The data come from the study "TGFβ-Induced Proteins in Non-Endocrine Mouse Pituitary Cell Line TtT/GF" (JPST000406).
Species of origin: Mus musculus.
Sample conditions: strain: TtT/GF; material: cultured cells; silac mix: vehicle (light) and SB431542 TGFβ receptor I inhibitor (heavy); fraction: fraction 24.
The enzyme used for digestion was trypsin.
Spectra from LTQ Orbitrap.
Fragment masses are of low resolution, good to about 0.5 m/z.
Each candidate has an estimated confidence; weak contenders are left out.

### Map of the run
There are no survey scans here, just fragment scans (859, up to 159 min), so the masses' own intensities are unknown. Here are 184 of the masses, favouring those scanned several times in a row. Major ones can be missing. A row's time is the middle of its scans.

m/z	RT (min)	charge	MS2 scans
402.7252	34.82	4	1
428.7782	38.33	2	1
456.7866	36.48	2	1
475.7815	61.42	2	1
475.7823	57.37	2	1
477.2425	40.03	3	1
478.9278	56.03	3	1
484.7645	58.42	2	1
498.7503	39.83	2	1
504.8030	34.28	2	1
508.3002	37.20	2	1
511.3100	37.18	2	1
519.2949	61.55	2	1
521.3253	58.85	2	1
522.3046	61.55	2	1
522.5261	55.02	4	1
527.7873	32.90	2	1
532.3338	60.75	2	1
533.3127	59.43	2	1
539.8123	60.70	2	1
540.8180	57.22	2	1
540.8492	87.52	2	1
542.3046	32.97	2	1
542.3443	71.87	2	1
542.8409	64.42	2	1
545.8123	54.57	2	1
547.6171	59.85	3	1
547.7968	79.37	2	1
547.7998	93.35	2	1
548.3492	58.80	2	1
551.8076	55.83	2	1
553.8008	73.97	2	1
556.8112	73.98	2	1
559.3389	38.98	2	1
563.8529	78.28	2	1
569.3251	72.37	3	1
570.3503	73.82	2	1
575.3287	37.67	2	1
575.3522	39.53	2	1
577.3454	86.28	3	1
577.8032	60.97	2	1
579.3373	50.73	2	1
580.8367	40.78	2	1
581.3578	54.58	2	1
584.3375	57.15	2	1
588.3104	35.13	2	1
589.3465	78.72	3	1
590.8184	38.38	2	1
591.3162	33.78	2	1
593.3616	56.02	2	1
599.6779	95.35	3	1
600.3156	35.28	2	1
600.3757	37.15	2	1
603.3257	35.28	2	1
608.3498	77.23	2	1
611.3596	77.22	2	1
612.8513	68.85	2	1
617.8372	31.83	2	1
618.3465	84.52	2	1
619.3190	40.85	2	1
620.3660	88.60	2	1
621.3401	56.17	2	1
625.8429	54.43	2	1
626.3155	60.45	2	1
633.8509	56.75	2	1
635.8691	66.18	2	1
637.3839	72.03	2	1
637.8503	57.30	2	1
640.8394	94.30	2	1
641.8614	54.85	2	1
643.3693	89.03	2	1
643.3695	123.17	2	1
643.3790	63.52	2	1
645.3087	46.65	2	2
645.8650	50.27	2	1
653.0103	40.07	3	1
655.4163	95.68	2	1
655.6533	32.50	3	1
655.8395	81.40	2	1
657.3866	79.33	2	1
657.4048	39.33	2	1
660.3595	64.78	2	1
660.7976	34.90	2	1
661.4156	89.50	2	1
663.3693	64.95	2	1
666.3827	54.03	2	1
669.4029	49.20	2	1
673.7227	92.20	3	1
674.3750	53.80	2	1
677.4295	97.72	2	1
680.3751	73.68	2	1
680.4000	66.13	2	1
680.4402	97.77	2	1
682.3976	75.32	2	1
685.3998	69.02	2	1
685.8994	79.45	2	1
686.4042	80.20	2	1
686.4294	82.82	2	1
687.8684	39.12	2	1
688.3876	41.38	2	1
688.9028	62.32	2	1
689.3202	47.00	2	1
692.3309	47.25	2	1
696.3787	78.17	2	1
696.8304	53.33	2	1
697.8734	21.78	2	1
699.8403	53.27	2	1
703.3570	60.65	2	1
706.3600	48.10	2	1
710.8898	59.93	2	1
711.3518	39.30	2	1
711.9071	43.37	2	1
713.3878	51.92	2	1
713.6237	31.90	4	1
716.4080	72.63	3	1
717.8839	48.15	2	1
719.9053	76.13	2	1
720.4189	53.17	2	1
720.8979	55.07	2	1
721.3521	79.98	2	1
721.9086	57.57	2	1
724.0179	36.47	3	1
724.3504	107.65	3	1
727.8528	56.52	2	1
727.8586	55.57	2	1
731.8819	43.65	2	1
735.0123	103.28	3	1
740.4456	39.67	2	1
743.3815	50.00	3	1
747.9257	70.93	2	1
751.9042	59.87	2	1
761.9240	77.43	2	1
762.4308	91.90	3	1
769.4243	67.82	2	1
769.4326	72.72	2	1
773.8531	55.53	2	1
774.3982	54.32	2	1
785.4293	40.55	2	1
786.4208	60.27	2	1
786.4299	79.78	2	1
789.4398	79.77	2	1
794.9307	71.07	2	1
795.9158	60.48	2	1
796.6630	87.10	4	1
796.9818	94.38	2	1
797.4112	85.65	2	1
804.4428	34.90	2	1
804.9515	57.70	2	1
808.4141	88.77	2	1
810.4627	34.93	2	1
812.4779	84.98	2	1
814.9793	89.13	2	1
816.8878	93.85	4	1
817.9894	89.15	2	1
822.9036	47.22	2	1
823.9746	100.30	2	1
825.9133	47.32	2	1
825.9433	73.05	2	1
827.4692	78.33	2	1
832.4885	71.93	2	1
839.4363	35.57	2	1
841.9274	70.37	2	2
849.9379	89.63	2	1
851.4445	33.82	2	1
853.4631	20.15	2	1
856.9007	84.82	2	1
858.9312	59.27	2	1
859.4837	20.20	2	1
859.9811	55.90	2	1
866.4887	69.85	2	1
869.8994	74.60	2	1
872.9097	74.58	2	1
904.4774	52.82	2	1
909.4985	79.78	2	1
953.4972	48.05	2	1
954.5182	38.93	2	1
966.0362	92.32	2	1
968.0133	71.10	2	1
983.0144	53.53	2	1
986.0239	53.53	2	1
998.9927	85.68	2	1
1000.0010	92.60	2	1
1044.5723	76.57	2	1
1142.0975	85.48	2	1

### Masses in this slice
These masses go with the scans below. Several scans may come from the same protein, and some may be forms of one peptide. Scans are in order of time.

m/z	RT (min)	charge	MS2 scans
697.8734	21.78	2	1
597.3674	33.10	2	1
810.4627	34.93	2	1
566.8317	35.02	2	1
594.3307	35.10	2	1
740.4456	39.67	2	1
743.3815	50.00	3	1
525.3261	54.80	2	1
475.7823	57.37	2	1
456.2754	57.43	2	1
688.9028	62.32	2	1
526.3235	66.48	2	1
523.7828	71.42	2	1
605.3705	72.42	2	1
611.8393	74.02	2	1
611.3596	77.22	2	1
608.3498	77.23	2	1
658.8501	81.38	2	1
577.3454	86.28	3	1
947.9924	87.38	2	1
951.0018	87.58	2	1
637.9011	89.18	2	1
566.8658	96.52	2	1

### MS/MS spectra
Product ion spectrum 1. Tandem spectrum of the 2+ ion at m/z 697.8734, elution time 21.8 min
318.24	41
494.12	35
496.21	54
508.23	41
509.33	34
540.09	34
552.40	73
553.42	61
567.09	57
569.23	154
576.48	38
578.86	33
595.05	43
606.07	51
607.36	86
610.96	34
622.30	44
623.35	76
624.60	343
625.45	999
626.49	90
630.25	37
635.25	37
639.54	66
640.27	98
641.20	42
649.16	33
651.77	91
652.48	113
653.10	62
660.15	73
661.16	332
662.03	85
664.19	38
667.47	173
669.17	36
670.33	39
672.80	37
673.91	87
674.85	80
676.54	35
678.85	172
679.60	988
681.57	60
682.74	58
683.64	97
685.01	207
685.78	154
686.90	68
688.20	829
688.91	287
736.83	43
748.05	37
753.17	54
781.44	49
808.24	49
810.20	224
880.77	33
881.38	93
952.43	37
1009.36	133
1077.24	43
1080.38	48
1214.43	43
First choice: AATAAGAAGLAGGHHR(+6)
P(correct): 0.99
From: General transcription factor IIE subunit 1 (Gtf2e1, Q9D0D5)
Peak annotations: y(2) = 318.24, y(5) = 569.23, y(6) = 640.27, y(9) = 881.38, y(10) = 952.43, y(11) = 1009.36, b(15) = 1214.43, y(4)-H2O = 494.12, y(6)-H2O = 622.30, b(7)-H2O = 496.21, precursor-H2O(2+) = 688.91, y(6) 13C = 641.20

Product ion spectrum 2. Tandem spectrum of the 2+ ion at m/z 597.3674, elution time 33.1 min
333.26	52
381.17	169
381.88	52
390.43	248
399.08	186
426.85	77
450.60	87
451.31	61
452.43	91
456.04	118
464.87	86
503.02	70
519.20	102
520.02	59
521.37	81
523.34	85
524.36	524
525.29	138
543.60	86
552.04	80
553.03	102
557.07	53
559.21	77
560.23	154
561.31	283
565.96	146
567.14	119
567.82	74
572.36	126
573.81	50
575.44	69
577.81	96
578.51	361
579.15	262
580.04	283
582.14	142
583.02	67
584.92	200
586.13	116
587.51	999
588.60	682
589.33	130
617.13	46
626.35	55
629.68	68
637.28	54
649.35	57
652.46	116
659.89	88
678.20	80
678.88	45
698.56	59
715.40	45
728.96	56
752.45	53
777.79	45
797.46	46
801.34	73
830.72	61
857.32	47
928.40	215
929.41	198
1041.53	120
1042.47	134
First choice: R(+6)VHPISTMIK(+6)
P(correct): 0.99
From: L-lactate dehydrogenase A chain (Ldha, P06151)
Peak annotations: b(3) = 399.08, b(7) = 797.46, b(8) = 928.40, b(8)(2+) = 464.87, b(9) = 1041.53, b(9)(2+) = 521.37, b(3)-H2O = 381.17, b(6)-H2O = 678.20

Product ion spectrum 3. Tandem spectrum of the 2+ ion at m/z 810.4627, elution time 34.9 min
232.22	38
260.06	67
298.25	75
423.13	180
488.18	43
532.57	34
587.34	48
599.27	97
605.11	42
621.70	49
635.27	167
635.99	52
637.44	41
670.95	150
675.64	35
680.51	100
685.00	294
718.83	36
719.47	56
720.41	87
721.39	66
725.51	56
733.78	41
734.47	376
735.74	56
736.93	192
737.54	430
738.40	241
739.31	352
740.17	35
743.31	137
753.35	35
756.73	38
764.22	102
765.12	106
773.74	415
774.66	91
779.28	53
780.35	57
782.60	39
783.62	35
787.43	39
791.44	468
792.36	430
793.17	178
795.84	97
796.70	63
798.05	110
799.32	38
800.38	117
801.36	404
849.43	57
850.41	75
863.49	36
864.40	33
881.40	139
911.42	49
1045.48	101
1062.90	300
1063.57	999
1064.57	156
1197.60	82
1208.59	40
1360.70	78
First choice: C(cam)VYK(+6)PVQPGPHVVK(+6)
P(correct): 0.99
From: Filamin-B (Flnb, Q80X90)
Peak annotations: y(4) = 488.18, y(7) = 739.31, y(10) = 1063.57, y(10)(2+) = 532.57, y(11) = 1197.60, y(11)(2+) = 599.27, y(12) = 1360.70, b(2) = 260.06, b(3) = 423.13, b(6) = 753.35, b(7) = 881.40, b(11)(2+) = 635.27, b(12)(2+) = 685.00, b(13)(2+) = 734.47, y(8)-H2O = 849.43, y(8)-NH3 = 850.41, b(5)-NH3 = 637.44, b(7)-H2O = 863.49, a(2) = 232.22, precursor-H2O(2+) = 801.36, y(7) 13C = 740.17, y(10) 13C = 1064.57

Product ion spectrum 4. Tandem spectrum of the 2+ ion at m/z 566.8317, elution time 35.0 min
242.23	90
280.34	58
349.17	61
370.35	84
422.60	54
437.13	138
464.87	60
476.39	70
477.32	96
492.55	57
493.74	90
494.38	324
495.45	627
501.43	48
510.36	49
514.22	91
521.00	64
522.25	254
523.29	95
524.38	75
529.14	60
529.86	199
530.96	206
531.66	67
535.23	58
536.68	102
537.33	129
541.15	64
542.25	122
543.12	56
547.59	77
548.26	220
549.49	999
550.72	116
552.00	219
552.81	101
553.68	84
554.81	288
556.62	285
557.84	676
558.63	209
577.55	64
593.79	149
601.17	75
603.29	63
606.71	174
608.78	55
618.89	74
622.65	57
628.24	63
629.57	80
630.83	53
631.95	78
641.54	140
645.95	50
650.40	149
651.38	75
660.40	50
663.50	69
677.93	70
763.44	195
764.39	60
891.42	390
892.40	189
First choice: LQQLQNQVR(+6)
P(correct): 0.75
Alternatives: LQQLREAFK, 0.20
From: Palladin (Palld, Q9ET54), if the peptide is right
Peak annotations for the first candidate: y(2) = 280.34, y(4) = 522.25, y(5) = 650.40, y(6) = 763.44, y(7) = 891.42, y(8)(2+) = 510.36, b(2) = 242.23, b(3) = 370.35, precursor-H2O(2+) = 557.84, y(4) 13C = 523.29, y(5) 13C = 651.38, y(6) 13C = 764.39, y(7) 13C = 892.40

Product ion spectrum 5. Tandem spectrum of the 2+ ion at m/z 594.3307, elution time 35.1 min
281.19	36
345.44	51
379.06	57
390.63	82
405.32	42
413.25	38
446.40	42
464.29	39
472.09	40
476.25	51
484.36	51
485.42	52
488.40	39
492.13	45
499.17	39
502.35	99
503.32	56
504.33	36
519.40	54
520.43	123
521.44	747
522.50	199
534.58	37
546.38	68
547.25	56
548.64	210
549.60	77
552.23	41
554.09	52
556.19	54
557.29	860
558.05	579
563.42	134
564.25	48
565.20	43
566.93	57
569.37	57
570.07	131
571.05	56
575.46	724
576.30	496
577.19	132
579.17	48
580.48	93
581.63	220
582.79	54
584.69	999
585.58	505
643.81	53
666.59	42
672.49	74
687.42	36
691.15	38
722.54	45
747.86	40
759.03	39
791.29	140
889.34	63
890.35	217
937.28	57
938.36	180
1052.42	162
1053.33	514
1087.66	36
First choice: K(+6)YVSQYYPK(+6)
P(correct): 0.99
From: Heterochromatin protein 1-binding protein 3 (Hp1bp3, Q3TEA8)
Peak annotations: y(3) = 413.25, y(6) = 791.29, y(7) = 890.35, y(8) = 1053.33, b(7) = 938.36, b(2)-NH3 = 281.19, b(3)-H2O = 379.06

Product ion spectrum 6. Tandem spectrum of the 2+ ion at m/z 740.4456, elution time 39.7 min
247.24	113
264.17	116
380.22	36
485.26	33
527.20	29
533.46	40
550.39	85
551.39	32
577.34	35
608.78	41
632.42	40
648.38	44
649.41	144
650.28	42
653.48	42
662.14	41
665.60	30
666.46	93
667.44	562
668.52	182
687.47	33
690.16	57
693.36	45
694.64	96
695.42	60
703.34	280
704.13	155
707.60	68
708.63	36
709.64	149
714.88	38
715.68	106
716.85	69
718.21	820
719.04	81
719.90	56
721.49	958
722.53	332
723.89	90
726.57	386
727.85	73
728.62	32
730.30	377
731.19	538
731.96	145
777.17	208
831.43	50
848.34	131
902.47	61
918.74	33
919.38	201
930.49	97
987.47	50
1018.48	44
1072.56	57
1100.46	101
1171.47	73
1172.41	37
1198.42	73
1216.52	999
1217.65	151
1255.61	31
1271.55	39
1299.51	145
First choice: TR(+6)PTVAAGAVGLAQR(+6)
P(correct): 0.99
From: Medium-chain specific acyl-CoA dehydrogenase, mitochondrial (Acadm, P45952)
Peak annotations: y(3) = 380.22, y(5) = 550.39, y(6) = 649.41, y(8) = 777.17, y(9) = 848.34, y(10) = 919.38, y(11) = 1018.48, y(13) = 1216.52, y(13)(2+) = 608.78, b(2) = 264.17, b(7) = 703.34, b(10) = 930.49, b(11) = 987.47, b(12) = 1100.46, b(13) = 1171.47, b(14) = 1299.51, y(13)-H2O = 1198.42, a(12) = 1072.56, a(14) = 1271.55, precursor-H2O(2+) = 731.19, y(5) 13C = 551.39, y(6) 13C = 650.28, b(13) 13C = 1172.41, y(13) 13C = 1217.65

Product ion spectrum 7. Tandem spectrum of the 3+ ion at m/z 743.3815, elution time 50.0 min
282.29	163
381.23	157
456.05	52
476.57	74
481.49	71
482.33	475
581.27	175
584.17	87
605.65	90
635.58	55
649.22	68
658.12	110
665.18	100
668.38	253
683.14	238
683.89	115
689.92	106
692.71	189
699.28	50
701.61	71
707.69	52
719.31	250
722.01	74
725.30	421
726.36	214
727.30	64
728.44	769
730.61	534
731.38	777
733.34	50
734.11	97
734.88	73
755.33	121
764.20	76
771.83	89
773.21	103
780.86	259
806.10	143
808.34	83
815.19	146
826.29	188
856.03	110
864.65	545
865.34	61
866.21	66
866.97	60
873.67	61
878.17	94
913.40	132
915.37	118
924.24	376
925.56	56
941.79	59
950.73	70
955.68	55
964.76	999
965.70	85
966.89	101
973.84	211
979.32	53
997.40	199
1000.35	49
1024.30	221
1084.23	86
First choice: AAGGAGAQVGGSISSGSSASSVTVTR(+6)
P(correct): 0.99
From: Prelamin-A/C (Lmna, P48678)
Peak annotations: y(2) = 282.29, y(3) = 381.23, y(4) = 482.33, y(5) = 581.27, y(6) = 668.38, y(7) = 755.33, y(8) = 826.29, y(9) = 913.40, y(10) = 1000.35, y(17)(2+) = 773.21, b(7) = 456.05, b(8) = 584.17, b(9) = 683.14, b(13) = 997.40, b(17)(2+) = 658.12, b(20)(2+) = 780.86, b(23)(2+) = 924.24, b(24)(2+) = 973.84, b(25)(2+) = 1024.30, y(8)-H2O = 808.34, b(9)-H2O = 665.18, b(13)-H2O = 979.32, b(17)-H2O(2+) = 649.22, b(18)-H2O(2+) = 692.71, b(19)-H2O(2+) = 728.44, b(20)-H2O(2+) = 771.83, b(23)-H2O(2+) = 915.37, b(24)-H2O(2+) = 964.76

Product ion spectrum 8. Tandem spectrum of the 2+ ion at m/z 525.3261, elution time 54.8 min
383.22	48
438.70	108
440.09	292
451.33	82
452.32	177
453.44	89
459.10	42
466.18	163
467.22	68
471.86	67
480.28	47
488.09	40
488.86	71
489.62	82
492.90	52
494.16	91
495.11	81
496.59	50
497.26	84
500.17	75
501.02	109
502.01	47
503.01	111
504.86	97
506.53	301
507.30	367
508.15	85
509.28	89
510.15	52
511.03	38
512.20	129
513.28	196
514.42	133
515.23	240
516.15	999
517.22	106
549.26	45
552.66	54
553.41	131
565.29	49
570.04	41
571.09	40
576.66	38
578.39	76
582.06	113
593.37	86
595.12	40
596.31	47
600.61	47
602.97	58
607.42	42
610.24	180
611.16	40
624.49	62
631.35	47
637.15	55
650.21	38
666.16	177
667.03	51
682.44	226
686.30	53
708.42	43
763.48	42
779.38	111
First choice: GNVILIGTTR(+6)
P(correct): 0.99
From: Echinoderm microtubule-associated protein-like 1 (Eml1, Q05BC3)
Peak annotations: y(3) = 383.22, y(4) = 440.09, y(6) = 666.16, y(7) = 779.38, b(5) = 497.26, b(6) = 610.24, precursor-H2O(2+) = 516.15, b(6) 13C = 611.16, y(6) 13C = 667.03

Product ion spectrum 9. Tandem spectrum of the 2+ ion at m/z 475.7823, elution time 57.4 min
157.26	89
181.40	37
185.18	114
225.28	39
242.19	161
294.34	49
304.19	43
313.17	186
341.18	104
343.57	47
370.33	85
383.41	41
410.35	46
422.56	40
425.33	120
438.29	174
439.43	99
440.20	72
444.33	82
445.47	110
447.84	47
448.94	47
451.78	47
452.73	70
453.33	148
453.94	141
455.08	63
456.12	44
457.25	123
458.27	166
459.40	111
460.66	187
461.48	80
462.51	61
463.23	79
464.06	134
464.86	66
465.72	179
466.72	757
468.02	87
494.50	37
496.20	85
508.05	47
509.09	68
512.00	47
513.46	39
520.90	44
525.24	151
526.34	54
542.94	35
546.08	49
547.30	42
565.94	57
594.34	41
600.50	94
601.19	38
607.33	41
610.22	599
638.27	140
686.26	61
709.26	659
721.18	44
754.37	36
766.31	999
First choice: ALGVNAMLR(+6)
P(correct): 0.99
From: Cellular retinoic acid-binding protein 1 (Crabp1, P62965)
Peak annotations: y(2) = 294.34, y(3) = 425.33, y(4) = 496.20, y(5) = 610.22, y(6) = 709.26, y(7) = 766.31, b(2) = 185.18, b(3) = 242.19, b(4) = 341.18, b(5)-NH3 = 438.29, a(2) = 157.26, precursor-H2O(2+) = 466.72

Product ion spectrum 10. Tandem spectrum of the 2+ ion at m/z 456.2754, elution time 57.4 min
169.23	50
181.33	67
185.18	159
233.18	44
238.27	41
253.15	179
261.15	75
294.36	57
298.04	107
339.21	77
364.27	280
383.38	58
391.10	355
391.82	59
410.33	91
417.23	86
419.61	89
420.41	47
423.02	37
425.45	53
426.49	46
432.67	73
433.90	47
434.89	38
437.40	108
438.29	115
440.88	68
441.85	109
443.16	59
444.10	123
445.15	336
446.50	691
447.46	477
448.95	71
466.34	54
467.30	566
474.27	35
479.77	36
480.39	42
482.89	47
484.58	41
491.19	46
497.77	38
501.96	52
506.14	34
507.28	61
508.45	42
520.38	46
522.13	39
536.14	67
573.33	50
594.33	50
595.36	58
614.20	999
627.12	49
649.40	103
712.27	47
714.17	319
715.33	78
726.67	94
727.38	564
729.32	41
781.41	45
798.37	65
First choice: IAIFGATGR(+6)
P(correct): 0.99
From: Flavin reductase (NADPH) (Blvrb, Q923D2)
Peak annotations: y(2) = 238.27, y(3) = 339.21, y(4) = 410.33, y(5) = 467.30, y(6) = 614.20, y(7) = 727.38, y(7)(2+) = 364.27, y(8) = 798.37, b(2) = 185.18, b(3) = 298.04, b(4) = 445.15, b(6) = 573.33, y(8)-NH3 = 781.41, a(4) = 417.23

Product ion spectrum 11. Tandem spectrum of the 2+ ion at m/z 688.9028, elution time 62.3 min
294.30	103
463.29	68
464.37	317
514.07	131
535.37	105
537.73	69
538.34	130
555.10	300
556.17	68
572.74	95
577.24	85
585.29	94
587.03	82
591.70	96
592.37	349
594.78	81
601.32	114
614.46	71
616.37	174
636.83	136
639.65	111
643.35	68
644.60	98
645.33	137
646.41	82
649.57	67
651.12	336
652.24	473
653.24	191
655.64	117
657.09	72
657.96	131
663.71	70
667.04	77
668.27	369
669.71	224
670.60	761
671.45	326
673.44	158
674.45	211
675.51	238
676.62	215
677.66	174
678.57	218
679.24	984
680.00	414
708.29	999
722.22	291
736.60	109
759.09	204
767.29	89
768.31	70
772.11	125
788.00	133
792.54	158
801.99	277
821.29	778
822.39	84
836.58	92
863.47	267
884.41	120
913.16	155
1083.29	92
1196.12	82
First choice: AVNTQALSGAGILR(+6)
P(correct): 0.99
From: Sorting nexin-2 (Snx2, Q9CWK8)
Peak annotations: y(2) = 294.30, y(4) = 464.37, y(5) = 535.37, y(6) = 592.37, y(7) = 679.24, y(8) = 792.54, y(9) = 863.47, b(5) = 514.07, b(6) = 585.29, y(11)-H2O(2+) = 537.73, b(8)-H2O = 767.29

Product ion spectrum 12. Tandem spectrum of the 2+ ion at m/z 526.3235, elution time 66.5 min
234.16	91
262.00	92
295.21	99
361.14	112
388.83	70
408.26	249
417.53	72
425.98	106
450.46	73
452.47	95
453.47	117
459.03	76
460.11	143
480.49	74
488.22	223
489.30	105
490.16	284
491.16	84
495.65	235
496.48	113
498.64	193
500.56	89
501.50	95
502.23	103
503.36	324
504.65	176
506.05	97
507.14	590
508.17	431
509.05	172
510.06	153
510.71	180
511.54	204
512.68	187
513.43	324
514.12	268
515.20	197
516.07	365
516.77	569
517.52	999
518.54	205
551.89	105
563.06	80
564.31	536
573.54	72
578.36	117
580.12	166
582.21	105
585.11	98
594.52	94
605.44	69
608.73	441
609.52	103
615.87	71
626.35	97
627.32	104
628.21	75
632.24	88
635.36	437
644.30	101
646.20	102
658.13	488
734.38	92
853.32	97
First choice: LGFVAGVINR(+6)
P(correct): 0.99
From: V-type proton ATPase 116 kDa subunit a 1 (Atp6v0a1, Q9Z1G4)
Peak annotations: y(2) = 295.21, y(3) = 408.26, y(4) = 507.14, y(5) = 564.31, y(6) = 635.36, y(7) = 734.38, b(5) = 488.22, b(7) = 644.30, b(7)-H2O = 626.35, precursor-H2O(2+) = 517.52

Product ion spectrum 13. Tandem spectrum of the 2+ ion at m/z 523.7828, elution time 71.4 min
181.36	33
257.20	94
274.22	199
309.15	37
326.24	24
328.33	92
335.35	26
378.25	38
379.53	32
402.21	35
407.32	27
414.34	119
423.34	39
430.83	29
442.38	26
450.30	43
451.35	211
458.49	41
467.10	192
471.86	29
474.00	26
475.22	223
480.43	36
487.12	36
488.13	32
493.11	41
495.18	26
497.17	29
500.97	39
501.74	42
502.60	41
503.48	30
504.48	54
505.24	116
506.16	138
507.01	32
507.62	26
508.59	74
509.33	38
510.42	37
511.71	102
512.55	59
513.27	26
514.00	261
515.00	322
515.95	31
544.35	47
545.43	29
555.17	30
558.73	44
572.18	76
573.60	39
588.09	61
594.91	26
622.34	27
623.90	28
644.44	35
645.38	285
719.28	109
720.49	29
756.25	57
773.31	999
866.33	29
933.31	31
First choice: LC(cam)QGLFFR(+6)
P(correct): 0.99
From: Hypoxia up-regulated protein 1 (Hyou1, Q9JKR6)
Peak annotations: y(2) = 328.33, y(3) = 475.22, y(5) = 645.38, y(6) = 773.31, y(7)(2+) = 467.10, b(2) = 274.22, b(3) = 402.21, b(5) = 572.18, b(6) = 719.28, b(7) = 866.33, b(5)-NH3 = 555.17, precursor-H2O(2+) = 515.00

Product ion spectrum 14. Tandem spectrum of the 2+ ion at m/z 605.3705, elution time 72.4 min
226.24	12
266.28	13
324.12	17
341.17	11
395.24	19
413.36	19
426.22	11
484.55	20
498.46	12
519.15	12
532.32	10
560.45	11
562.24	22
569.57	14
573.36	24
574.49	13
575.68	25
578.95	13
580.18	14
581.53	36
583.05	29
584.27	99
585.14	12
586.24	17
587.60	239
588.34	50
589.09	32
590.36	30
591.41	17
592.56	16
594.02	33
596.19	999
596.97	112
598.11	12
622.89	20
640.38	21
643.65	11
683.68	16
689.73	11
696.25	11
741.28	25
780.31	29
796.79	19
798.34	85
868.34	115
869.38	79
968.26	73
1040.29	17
First choice: QIVAGTNLFIK(+6)
P(correct): 0.99
From: Cystatin-B (Cstb, Q62426)
Peak annotations: y(5) = 640.38, y(6) = 741.28, y(7) = 798.34, y(9)(2+) = 484.55, precursor-H2O(2+) = 596.19

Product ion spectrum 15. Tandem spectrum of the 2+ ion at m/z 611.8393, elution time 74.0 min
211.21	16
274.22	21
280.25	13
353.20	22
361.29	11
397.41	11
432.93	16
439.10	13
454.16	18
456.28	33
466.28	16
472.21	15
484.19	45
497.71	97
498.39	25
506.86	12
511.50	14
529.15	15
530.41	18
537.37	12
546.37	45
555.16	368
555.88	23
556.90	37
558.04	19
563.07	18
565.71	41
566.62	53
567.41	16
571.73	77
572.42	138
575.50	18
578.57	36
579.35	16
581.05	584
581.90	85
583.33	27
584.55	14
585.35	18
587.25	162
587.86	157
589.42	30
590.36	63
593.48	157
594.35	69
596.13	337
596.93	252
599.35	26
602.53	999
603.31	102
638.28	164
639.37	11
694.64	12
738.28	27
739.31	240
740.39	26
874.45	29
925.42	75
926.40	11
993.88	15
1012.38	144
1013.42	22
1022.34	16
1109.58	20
First choice: IPSWTGPGFVR(+6)
P(correct): 0.99
From: Laminin subunit beta-1 (Lamb1, P02469)
Peak annotations: y(5) = 581.05, y(6) = 638.28, y(9) = 1012.38, y(10) = 1109.58, y(10)(2+) = 555.16, y(9)-H2O(2+) = 497.71, a(4) = 456.28, y(7) or b(7) = 739.31, precursor-H2O(2+) = 602.53, y(5) 13C = 581.90, y(6) 13C = 639.37, y(9) 13C = 1013.42

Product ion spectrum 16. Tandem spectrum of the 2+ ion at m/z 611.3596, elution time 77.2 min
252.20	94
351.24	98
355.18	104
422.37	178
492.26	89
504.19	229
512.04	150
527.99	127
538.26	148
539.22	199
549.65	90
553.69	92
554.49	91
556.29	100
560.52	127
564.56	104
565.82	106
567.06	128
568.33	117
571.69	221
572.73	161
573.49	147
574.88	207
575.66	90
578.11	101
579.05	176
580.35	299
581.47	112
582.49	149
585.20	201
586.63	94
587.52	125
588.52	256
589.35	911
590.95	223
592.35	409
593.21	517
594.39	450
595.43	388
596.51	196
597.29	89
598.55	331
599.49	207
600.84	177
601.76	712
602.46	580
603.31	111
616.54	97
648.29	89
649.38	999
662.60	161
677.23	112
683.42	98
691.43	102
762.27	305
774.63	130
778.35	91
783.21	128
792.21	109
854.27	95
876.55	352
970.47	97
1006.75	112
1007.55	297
First choice: TLMNLGGLAVAR(+6)
P(correct): 0.99
From: Transgelin-2 (Tagln2, Q9WVA4)
Peak annotations: y(2) = 252.20, y(3) = 351.24, y(4) = 422.37, y(6) = 592.35, y(7) = 649.38, y(9) = 876.55, y(10) = 1007.55, b(10) = 970.47, b(5)-NH3 = 556.29, precursor-H2O(2+) = 602.46

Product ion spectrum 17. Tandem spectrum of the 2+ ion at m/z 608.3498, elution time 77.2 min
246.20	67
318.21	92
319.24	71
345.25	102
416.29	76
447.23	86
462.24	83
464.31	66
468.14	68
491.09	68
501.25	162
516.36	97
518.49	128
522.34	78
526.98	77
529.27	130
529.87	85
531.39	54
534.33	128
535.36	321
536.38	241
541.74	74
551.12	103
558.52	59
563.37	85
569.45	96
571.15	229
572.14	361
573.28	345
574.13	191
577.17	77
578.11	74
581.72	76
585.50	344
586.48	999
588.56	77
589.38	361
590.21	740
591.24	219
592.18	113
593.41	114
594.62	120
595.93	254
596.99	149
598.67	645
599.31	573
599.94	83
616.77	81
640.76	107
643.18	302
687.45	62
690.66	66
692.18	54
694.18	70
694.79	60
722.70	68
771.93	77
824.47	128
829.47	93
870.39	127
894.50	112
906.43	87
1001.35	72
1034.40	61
Relative to scan 16, this peptide measures about 6.02 Da lighter. Shifted by that mass: that scan's y(2) to 246.20, y(3) to 345.25, y(4) to 416.29, y(6) to 586.48, y(7) to 643.18.
First choice: TLMNLGGLAVAR
P(correct): 0.99
From: Transgelin-2 (Tagln2, Q9WVA4)
Peak annotations: y(2) = 246.20, y(3) = 345.25, y(4) = 416.29, y(5) = 529.27, y(6) = 586.48, y(7) = 643.18, y(9) = 870.39, y(10) = 1001.35, y(10)(2+) = 501.25, b(7) = 687.45, a(3) = 318.21, precursor-H2O(2+) = 599.31

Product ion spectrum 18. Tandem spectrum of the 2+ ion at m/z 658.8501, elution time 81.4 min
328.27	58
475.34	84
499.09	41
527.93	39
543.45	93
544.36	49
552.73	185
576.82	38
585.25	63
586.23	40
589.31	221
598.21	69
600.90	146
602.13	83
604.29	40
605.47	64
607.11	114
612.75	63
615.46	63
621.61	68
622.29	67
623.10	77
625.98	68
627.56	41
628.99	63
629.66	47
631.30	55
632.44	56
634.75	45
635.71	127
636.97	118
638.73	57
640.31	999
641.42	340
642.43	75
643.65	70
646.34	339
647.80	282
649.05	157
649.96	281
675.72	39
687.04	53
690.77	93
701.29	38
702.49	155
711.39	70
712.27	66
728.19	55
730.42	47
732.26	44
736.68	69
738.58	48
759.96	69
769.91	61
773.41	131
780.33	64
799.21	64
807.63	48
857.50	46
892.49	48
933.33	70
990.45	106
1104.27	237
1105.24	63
First choice: LVNGC(cam)ALNFFR(+6)
P(correct): 0.99
From: NADH dehydrogenase [ubiquinone] 1 alpha subcomplex subunit 8 (Ndufa8, Q9DCJ5)
Peak annotations: y(2) = 328.27, y(3) = 475.34, y(4) = 589.31, y(5) = 702.49, y(6) = 773.41, y(7) = 933.33, y(8) = 990.45, y(9) = 1104.27, y(9)(2+) = 552.73, b(6) = 615.46, b(6)-NH3 = 598.21, b(7)-NH3 = 711.39, precursor-H2O(2+) = 649.96, y(9) 13C = 1105.24

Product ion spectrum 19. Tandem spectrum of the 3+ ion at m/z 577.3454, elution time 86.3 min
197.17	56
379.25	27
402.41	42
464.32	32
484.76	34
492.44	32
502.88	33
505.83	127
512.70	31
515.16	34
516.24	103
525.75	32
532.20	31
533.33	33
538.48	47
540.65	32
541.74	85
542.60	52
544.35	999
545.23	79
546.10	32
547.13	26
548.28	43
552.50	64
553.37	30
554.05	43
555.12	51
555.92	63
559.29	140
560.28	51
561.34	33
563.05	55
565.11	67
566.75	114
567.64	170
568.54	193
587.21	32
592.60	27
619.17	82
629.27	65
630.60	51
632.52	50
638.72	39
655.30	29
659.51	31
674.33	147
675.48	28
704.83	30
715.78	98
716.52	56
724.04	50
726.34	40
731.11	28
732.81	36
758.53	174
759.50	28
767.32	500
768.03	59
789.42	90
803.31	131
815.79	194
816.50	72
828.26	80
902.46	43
First choice: VPSVSSSALVSSLHLLK(+6)
P(correct): 0.99
From: Coatomer subunit gamma-1 (Copg1, Q9QZE5)
Peak annotations: y(3) = 379.25, y(4) = 516.24, y(5) = 629.27, y(7) = 803.31, y(8) = 902.46, y(13)(2+) = 674.33, y(15)(2+) = 767.32, y(16)(2+) = 815.79, b(9) = 828.26, b(16)(2+) = 789.42, y(15)-H2O(2+) = 758.53, y(16)(3+) or y(10)(2+) = 544.35

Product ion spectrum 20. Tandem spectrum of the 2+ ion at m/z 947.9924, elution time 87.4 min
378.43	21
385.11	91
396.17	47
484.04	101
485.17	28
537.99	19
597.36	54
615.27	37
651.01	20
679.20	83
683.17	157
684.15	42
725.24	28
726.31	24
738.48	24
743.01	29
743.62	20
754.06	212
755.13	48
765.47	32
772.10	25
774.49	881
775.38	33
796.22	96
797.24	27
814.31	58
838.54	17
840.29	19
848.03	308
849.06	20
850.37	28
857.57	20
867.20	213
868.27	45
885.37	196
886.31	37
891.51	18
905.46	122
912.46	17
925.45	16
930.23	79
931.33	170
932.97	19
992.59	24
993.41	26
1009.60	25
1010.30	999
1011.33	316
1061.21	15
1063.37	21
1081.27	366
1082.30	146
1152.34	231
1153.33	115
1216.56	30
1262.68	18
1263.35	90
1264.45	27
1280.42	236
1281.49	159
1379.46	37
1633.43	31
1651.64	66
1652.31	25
First choice: ISFPAVQAAPSFSNSFPK
P(correct): 0.99
From: Tryptophan--tRNA ligase, cytoplasmic (Wars1, P32921)
Peak annotations: y(6) = 679.20, y(9) = 1010.30, y(10) = 1081.27, y(11) = 1152.34, y(12) = 1280.42, y(13) = 1379.46, y(15)(2+) = 774.49, y(16)(2+) = 848.03, b(6) = 615.27, b(8) = 814.31, b(9) = 885.37, b(12) = 1216.56, b(16) = 1651.64, y(9)-NH3 = 993.41, y(10)-H2O = 1063.37, y(12)-NH3 = 1263.35, b(7)-H2O = 725.24, b(8)-H2O = 796.22, b(9)-H2O = 867.20, b(9) 13C = 886.31, y(9) 13C = 1011.33, y(10) 13C = 1082.30, y(11) 13C = 1153.33, y(12)-NH3 13C = 1264.45, y(12) 13C = 1281.49

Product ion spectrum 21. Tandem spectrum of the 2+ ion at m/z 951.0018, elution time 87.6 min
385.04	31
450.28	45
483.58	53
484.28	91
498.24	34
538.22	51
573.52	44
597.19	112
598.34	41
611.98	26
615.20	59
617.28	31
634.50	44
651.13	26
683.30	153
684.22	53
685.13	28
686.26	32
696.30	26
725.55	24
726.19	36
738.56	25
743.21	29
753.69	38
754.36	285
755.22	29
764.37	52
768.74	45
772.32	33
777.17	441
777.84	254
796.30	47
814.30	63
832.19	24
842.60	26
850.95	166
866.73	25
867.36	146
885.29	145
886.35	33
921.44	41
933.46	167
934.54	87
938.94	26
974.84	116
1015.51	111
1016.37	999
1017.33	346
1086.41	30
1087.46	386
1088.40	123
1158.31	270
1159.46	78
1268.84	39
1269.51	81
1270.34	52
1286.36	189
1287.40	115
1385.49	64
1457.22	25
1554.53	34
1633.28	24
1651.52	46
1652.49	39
Relative to scan 20, the neutral mass is about 6.02 Da heavier. Shared peaks include that scan's b(6), b(9) and b(16). Moved by the same mass: scan 20's y(9) to 1016.37, y(10) to 1087.46, y(11) to 1158.31, y(12) to 1286.36, y(13) to 1385.49.
First choice: ISFPAVQAAPSFSNSFPK(+6)
P(correct): 0.99
From: Tryptophan--tRNA ligase, cytoplasmic (Wars1, P32921)
Peak annotations: y(4) = 484.28, y(7) = 832.19, y(9) = 1016.37, y(10) = 1087.46, y(11) = 1158.31, y(12) = 1286.36, y(13) = 1385.49, y(15)(2+) = 777.17, y(16)(2+) = 850.95, b(6) = 615.20, b(7) = 743.21, b(9) = 885.29, b(16) = 1651.52, y(12)-NH3 = 1269.51, b(5)-H2O = 498.24, b(6)-H2O = 597.19, b(7)-NH3 = 726.19, b(8)-H2O = 796.30, b(9)-H2O = 867.36, b(9) 13C = 886.35, y(9) 13C = 1017.33, y(10) 13C = 1088.40, y(11) 13C = 1159.46, y(12)-NH3 13C = 1270.34, y(12) 13C = 1287.40, b(16) 13C = 1652.49

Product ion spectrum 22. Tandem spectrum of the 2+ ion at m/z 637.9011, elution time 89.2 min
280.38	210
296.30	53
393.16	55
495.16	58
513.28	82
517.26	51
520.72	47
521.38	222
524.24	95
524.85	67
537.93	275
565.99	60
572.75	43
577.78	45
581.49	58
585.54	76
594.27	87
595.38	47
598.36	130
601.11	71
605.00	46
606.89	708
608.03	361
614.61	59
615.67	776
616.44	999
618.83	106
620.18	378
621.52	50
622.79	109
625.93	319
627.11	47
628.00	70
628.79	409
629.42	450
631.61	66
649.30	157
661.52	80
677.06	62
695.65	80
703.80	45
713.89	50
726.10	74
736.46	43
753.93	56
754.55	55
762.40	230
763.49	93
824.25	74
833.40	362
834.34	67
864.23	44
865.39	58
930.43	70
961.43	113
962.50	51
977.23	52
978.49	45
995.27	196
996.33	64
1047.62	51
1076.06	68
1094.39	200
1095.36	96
First choice: ISLQAIQQLVR(+6)
P(correct): 0.99
From: Nuclear pore complex protein Nup155 (Nup155, Q99P88)
Peak annotations: y(2) = 280.38, y(3) = 393.16, y(4) = 521.38, y(5) = 649.30, y(6) = 762.40, y(7) = 833.40, y(8) = 961.43, y(9)(2+) = 537.93, b(5) = 513.28, b(9) = 995.27, b(10) = 1094.39, b(5)-H2O = 495.16, b(7)-H2O = 736.46, b(8)-NH3 = 865.39, b(9)-NH3 = 978.49, a(6) = 598.36, precursor-H2O(2+) = 628.79, y(6) 13C = 763.49, y(7) 13C = 834.34, y(8) 13C = 962.50, b(9) 13C = 996.33, b(10) 13C = 1095.36

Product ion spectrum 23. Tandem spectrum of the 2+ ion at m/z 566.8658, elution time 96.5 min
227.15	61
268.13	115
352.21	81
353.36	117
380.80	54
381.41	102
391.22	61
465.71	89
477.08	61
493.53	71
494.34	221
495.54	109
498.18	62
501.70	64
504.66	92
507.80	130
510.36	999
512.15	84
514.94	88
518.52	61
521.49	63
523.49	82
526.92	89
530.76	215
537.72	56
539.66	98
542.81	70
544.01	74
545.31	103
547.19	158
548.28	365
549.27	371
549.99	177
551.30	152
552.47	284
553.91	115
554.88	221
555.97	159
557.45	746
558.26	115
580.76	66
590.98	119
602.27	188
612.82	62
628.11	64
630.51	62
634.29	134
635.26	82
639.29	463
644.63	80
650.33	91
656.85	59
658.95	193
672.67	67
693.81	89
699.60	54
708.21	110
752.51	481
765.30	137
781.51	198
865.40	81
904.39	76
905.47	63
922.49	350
First choice: LPGLLMTIIR(+6)
P(correct): 0.99
From: Coatomer subunit beta (Copb1, Q9JIF7)
Peak annotations: y(5) = 639.29, y(6) = 752.51, y(7) = 865.40, y(8) = 922.49, y(9)(2+) = 510.36, b(3) = 268.13, b(4) = 381.41, b(5) = 494.34, a(4) = 353.36, precursor-H2O(2+) = 557.45

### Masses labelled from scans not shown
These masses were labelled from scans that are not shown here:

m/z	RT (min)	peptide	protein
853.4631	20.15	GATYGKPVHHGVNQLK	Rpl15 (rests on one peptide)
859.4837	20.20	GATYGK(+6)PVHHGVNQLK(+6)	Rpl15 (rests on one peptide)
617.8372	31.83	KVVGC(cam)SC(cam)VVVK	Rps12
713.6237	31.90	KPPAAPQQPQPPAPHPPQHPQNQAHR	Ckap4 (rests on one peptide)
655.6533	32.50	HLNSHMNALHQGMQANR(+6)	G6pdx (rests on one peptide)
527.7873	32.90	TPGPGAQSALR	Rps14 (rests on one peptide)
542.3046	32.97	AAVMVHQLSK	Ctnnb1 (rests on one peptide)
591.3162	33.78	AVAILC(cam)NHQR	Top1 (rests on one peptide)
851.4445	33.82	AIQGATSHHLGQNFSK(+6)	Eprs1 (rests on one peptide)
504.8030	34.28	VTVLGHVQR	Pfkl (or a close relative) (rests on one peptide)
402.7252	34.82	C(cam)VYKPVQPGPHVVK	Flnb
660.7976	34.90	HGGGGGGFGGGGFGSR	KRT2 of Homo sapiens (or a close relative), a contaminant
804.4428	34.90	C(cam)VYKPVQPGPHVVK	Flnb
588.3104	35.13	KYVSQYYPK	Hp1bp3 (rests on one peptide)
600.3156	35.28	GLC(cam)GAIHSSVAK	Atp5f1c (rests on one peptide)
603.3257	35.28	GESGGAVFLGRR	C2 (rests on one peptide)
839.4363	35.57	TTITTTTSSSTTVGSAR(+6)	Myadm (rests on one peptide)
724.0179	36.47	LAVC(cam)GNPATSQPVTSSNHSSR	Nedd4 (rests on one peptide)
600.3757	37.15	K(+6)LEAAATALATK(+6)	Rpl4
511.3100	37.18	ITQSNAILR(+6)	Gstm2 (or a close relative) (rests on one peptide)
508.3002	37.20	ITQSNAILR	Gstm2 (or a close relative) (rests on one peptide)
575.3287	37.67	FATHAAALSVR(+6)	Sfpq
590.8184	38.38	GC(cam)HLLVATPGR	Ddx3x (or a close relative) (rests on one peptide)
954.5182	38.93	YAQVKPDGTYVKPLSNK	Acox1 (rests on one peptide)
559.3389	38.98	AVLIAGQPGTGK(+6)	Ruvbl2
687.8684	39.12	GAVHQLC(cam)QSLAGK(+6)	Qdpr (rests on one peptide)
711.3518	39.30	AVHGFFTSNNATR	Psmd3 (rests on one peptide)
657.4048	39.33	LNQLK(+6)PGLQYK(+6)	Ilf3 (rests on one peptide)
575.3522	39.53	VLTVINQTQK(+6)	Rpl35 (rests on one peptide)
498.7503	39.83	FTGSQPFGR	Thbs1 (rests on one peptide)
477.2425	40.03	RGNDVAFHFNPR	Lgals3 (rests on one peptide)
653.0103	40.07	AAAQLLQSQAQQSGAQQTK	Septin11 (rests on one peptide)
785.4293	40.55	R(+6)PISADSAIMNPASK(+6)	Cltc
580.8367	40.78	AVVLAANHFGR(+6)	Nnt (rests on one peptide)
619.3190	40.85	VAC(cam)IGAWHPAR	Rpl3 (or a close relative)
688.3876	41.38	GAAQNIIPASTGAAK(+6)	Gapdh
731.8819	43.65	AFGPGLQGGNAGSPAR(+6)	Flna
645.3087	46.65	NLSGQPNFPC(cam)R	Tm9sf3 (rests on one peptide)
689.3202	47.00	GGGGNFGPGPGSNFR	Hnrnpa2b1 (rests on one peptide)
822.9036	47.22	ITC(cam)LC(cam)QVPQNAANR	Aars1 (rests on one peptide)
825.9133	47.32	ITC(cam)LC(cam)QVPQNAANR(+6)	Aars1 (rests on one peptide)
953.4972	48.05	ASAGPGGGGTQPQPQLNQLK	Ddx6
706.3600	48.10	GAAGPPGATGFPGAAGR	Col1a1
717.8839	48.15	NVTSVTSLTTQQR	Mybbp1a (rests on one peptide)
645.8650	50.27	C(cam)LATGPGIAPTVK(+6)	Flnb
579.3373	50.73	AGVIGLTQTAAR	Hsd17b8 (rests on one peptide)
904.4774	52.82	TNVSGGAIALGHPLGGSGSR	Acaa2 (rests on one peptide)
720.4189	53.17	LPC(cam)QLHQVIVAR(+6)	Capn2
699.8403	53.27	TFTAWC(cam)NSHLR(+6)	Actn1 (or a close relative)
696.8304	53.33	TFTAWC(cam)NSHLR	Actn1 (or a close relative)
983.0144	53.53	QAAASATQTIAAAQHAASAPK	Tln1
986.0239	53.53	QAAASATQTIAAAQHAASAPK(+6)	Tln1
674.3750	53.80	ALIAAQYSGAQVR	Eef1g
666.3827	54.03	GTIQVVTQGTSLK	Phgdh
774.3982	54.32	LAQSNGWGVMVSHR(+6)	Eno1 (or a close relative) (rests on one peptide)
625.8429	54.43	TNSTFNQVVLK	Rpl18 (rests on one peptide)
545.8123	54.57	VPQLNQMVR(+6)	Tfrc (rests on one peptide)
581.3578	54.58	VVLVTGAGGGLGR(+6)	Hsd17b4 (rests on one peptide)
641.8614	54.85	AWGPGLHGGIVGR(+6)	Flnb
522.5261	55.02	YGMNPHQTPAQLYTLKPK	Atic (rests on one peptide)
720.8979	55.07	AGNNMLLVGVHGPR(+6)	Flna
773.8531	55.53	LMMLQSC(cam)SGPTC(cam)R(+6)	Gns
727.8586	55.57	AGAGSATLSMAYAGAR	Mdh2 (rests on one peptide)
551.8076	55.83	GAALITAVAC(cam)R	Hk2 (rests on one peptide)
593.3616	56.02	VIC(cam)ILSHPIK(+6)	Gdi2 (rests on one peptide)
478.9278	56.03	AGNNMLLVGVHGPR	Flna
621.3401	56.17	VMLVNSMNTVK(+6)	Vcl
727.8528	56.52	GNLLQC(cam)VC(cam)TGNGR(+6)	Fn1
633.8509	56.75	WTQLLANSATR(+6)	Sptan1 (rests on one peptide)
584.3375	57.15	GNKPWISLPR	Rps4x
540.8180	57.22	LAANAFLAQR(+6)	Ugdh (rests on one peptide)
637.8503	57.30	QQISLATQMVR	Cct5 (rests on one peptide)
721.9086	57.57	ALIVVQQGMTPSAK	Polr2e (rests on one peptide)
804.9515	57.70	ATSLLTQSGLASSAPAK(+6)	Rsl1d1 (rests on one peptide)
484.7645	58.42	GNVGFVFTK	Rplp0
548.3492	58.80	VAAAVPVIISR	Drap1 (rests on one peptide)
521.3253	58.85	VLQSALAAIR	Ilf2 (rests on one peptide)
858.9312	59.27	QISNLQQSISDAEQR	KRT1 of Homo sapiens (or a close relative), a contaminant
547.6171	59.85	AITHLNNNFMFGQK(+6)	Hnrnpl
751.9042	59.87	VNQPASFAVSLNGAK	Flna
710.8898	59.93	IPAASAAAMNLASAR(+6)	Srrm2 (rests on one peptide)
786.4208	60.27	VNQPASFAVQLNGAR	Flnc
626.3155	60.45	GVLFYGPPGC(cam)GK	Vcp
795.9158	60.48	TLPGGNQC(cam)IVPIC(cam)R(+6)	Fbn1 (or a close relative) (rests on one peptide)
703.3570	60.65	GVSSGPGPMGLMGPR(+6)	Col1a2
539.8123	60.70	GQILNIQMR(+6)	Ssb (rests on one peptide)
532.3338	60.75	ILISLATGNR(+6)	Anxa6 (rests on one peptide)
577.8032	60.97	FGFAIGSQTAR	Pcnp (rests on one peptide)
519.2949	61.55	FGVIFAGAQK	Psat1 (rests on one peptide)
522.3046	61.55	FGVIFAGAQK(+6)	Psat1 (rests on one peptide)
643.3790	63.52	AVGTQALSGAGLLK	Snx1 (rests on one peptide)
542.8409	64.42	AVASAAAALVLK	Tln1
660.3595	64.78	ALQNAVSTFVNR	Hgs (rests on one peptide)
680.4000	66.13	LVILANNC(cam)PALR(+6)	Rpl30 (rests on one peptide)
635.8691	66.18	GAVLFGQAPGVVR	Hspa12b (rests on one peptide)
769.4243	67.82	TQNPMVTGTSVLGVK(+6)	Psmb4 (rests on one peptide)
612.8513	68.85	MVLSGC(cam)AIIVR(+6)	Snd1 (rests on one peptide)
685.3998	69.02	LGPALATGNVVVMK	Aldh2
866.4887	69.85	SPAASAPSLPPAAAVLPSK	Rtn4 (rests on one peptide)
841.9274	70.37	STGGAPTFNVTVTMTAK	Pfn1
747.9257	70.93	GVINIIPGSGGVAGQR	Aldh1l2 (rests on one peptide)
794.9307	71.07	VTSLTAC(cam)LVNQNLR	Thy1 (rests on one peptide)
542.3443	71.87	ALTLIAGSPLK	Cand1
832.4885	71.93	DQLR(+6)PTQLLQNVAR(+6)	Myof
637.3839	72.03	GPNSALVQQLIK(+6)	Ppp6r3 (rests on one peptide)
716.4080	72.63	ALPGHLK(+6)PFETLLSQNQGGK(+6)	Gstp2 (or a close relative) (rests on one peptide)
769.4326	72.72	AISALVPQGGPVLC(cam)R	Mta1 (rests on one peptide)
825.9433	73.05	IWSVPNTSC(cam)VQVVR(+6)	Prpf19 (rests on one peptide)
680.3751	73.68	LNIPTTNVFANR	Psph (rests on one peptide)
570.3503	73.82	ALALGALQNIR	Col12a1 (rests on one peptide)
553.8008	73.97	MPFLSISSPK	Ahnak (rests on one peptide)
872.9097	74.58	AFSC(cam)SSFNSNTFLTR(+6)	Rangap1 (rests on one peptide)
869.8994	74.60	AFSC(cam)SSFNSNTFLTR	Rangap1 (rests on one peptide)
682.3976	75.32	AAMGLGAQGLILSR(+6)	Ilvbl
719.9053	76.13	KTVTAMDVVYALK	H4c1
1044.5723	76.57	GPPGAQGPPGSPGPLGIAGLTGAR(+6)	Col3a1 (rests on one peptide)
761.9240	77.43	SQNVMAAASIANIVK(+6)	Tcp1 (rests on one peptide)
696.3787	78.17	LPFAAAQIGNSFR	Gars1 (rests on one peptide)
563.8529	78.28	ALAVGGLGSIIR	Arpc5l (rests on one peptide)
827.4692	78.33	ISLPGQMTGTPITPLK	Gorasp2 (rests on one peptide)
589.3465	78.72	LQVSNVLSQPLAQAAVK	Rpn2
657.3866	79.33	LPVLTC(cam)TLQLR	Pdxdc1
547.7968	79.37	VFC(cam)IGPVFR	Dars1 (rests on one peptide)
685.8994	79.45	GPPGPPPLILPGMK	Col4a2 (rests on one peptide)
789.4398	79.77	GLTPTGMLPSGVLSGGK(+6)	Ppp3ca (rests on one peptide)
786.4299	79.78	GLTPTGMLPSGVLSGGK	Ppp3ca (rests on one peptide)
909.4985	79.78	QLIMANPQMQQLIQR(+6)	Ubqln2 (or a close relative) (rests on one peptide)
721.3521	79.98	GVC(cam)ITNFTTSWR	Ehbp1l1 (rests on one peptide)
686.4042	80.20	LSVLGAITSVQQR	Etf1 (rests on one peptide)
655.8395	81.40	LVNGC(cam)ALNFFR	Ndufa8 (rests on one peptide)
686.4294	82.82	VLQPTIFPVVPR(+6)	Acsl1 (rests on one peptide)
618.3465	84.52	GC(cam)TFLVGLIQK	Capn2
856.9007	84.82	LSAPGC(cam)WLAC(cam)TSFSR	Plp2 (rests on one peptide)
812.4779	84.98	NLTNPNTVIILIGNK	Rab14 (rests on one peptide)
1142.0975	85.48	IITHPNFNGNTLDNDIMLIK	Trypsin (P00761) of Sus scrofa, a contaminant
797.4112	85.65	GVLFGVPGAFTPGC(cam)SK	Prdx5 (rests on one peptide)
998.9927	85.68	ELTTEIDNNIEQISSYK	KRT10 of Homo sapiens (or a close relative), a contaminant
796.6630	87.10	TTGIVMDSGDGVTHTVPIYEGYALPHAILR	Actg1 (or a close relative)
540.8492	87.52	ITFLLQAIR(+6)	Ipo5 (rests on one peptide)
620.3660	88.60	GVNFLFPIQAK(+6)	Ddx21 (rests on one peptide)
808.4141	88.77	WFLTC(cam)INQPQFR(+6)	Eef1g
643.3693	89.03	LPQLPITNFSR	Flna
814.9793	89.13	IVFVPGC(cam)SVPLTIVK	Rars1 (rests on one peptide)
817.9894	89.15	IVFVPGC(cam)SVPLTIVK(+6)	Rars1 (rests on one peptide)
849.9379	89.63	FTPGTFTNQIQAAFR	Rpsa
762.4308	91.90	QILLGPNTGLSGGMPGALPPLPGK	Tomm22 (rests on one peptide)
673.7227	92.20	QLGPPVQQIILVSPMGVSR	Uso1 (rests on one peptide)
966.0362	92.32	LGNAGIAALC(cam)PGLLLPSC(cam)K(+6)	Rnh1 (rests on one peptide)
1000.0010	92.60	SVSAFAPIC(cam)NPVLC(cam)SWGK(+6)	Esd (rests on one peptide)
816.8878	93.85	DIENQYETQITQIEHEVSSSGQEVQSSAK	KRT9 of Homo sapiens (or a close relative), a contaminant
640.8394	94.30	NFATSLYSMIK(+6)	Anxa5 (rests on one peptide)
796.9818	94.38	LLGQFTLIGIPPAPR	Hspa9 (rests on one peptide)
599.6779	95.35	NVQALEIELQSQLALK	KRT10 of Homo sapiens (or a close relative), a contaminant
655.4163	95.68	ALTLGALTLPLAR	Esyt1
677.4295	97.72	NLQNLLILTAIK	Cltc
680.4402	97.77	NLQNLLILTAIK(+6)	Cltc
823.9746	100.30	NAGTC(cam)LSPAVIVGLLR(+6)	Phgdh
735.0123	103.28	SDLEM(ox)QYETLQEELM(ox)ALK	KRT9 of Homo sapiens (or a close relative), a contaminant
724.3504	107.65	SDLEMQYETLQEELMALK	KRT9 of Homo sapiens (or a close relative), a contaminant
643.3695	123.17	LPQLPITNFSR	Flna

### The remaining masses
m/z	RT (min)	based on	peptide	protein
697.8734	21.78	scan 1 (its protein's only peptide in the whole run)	AATAAGAAGLAGGHHR(+6)	Gtf2e1 (rests on one peptide)
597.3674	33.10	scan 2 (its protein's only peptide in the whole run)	R(+6)VHPISTMIK(+6)	Ldha (rests on one peptide)
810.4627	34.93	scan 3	C(cam)VYK(+6)PVQPGPHVVK(+6)	Flnb
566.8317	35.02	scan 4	LQQLQNQVR(+6) (uncertain)	Palld, if the peptide is right
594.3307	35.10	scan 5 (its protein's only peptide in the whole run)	K(+6)YVSQYYPK(+6)	Hp1bp3 (rests on one peptide)
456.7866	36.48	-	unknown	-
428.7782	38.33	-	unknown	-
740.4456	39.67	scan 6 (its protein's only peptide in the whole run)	TR(+6)PTVAAGAVGLAQR(+6)	Acadm (rests on one peptide)
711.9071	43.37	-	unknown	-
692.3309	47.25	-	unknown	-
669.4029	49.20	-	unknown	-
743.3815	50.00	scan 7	AAGGAGAQVGGSISSGSSASSVTVTR(+6)	Lmna
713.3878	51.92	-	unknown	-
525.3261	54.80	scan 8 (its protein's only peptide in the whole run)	GNVILIGTTR(+6)	Eml1 (rests on one peptide)
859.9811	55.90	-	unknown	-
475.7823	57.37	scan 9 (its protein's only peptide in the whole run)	ALGVNAMLR(+6)	Crabp1 (rests on one peptide)
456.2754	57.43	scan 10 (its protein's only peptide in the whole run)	IAIFGATGR(+6)	Blvrb (rests on one peptide)
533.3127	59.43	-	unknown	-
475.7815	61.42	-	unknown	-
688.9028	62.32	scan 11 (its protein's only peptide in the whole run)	AVNTQALSGAGILR(+6)	Snx2 (rests on one peptide)
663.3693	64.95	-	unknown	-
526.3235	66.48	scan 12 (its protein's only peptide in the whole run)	LGFVAGVINR(+6)	Atp6v0a1 (rests on one peptide)
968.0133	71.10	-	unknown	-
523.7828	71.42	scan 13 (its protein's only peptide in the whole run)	LC(cam)QGLFFR(+6)	Hyou1 (rests on one peptide)
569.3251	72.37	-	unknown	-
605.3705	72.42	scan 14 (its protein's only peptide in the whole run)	QIVAGTNLFIK(+6)	Cstb (rests on one peptide)
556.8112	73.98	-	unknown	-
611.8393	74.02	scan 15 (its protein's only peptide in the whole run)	IPSWTGPGFVR(+6)	Lamb1 (rests on one peptide)
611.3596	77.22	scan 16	TLMNLGGLAVAR(+6)	Tagln2
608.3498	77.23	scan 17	TLMNLGGLAVAR	Tagln2
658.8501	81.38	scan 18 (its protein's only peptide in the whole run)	LVNGC(cam)ALNFFR(+6)	Ndufa8 (rests on one peptide)
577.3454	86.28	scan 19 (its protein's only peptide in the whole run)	VPSVSSSALVSSLHLLK(+6)	Copg1 (rests on one peptide)
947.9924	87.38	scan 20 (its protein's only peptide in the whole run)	ISFPAVQAAPSFSNSFPK	Wars1 (rests on one peptide)
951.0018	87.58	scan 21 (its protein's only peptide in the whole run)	ISFPAVQAAPSFSNSFPK(+6)	Wars1 (rests on one peptide)
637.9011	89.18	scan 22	ISLQAIQQLVR(+6)	Nup155
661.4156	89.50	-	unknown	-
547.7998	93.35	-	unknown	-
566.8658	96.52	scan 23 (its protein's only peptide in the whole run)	LPGLLMTIIR(+6)	Copb1 (rests on one peptide)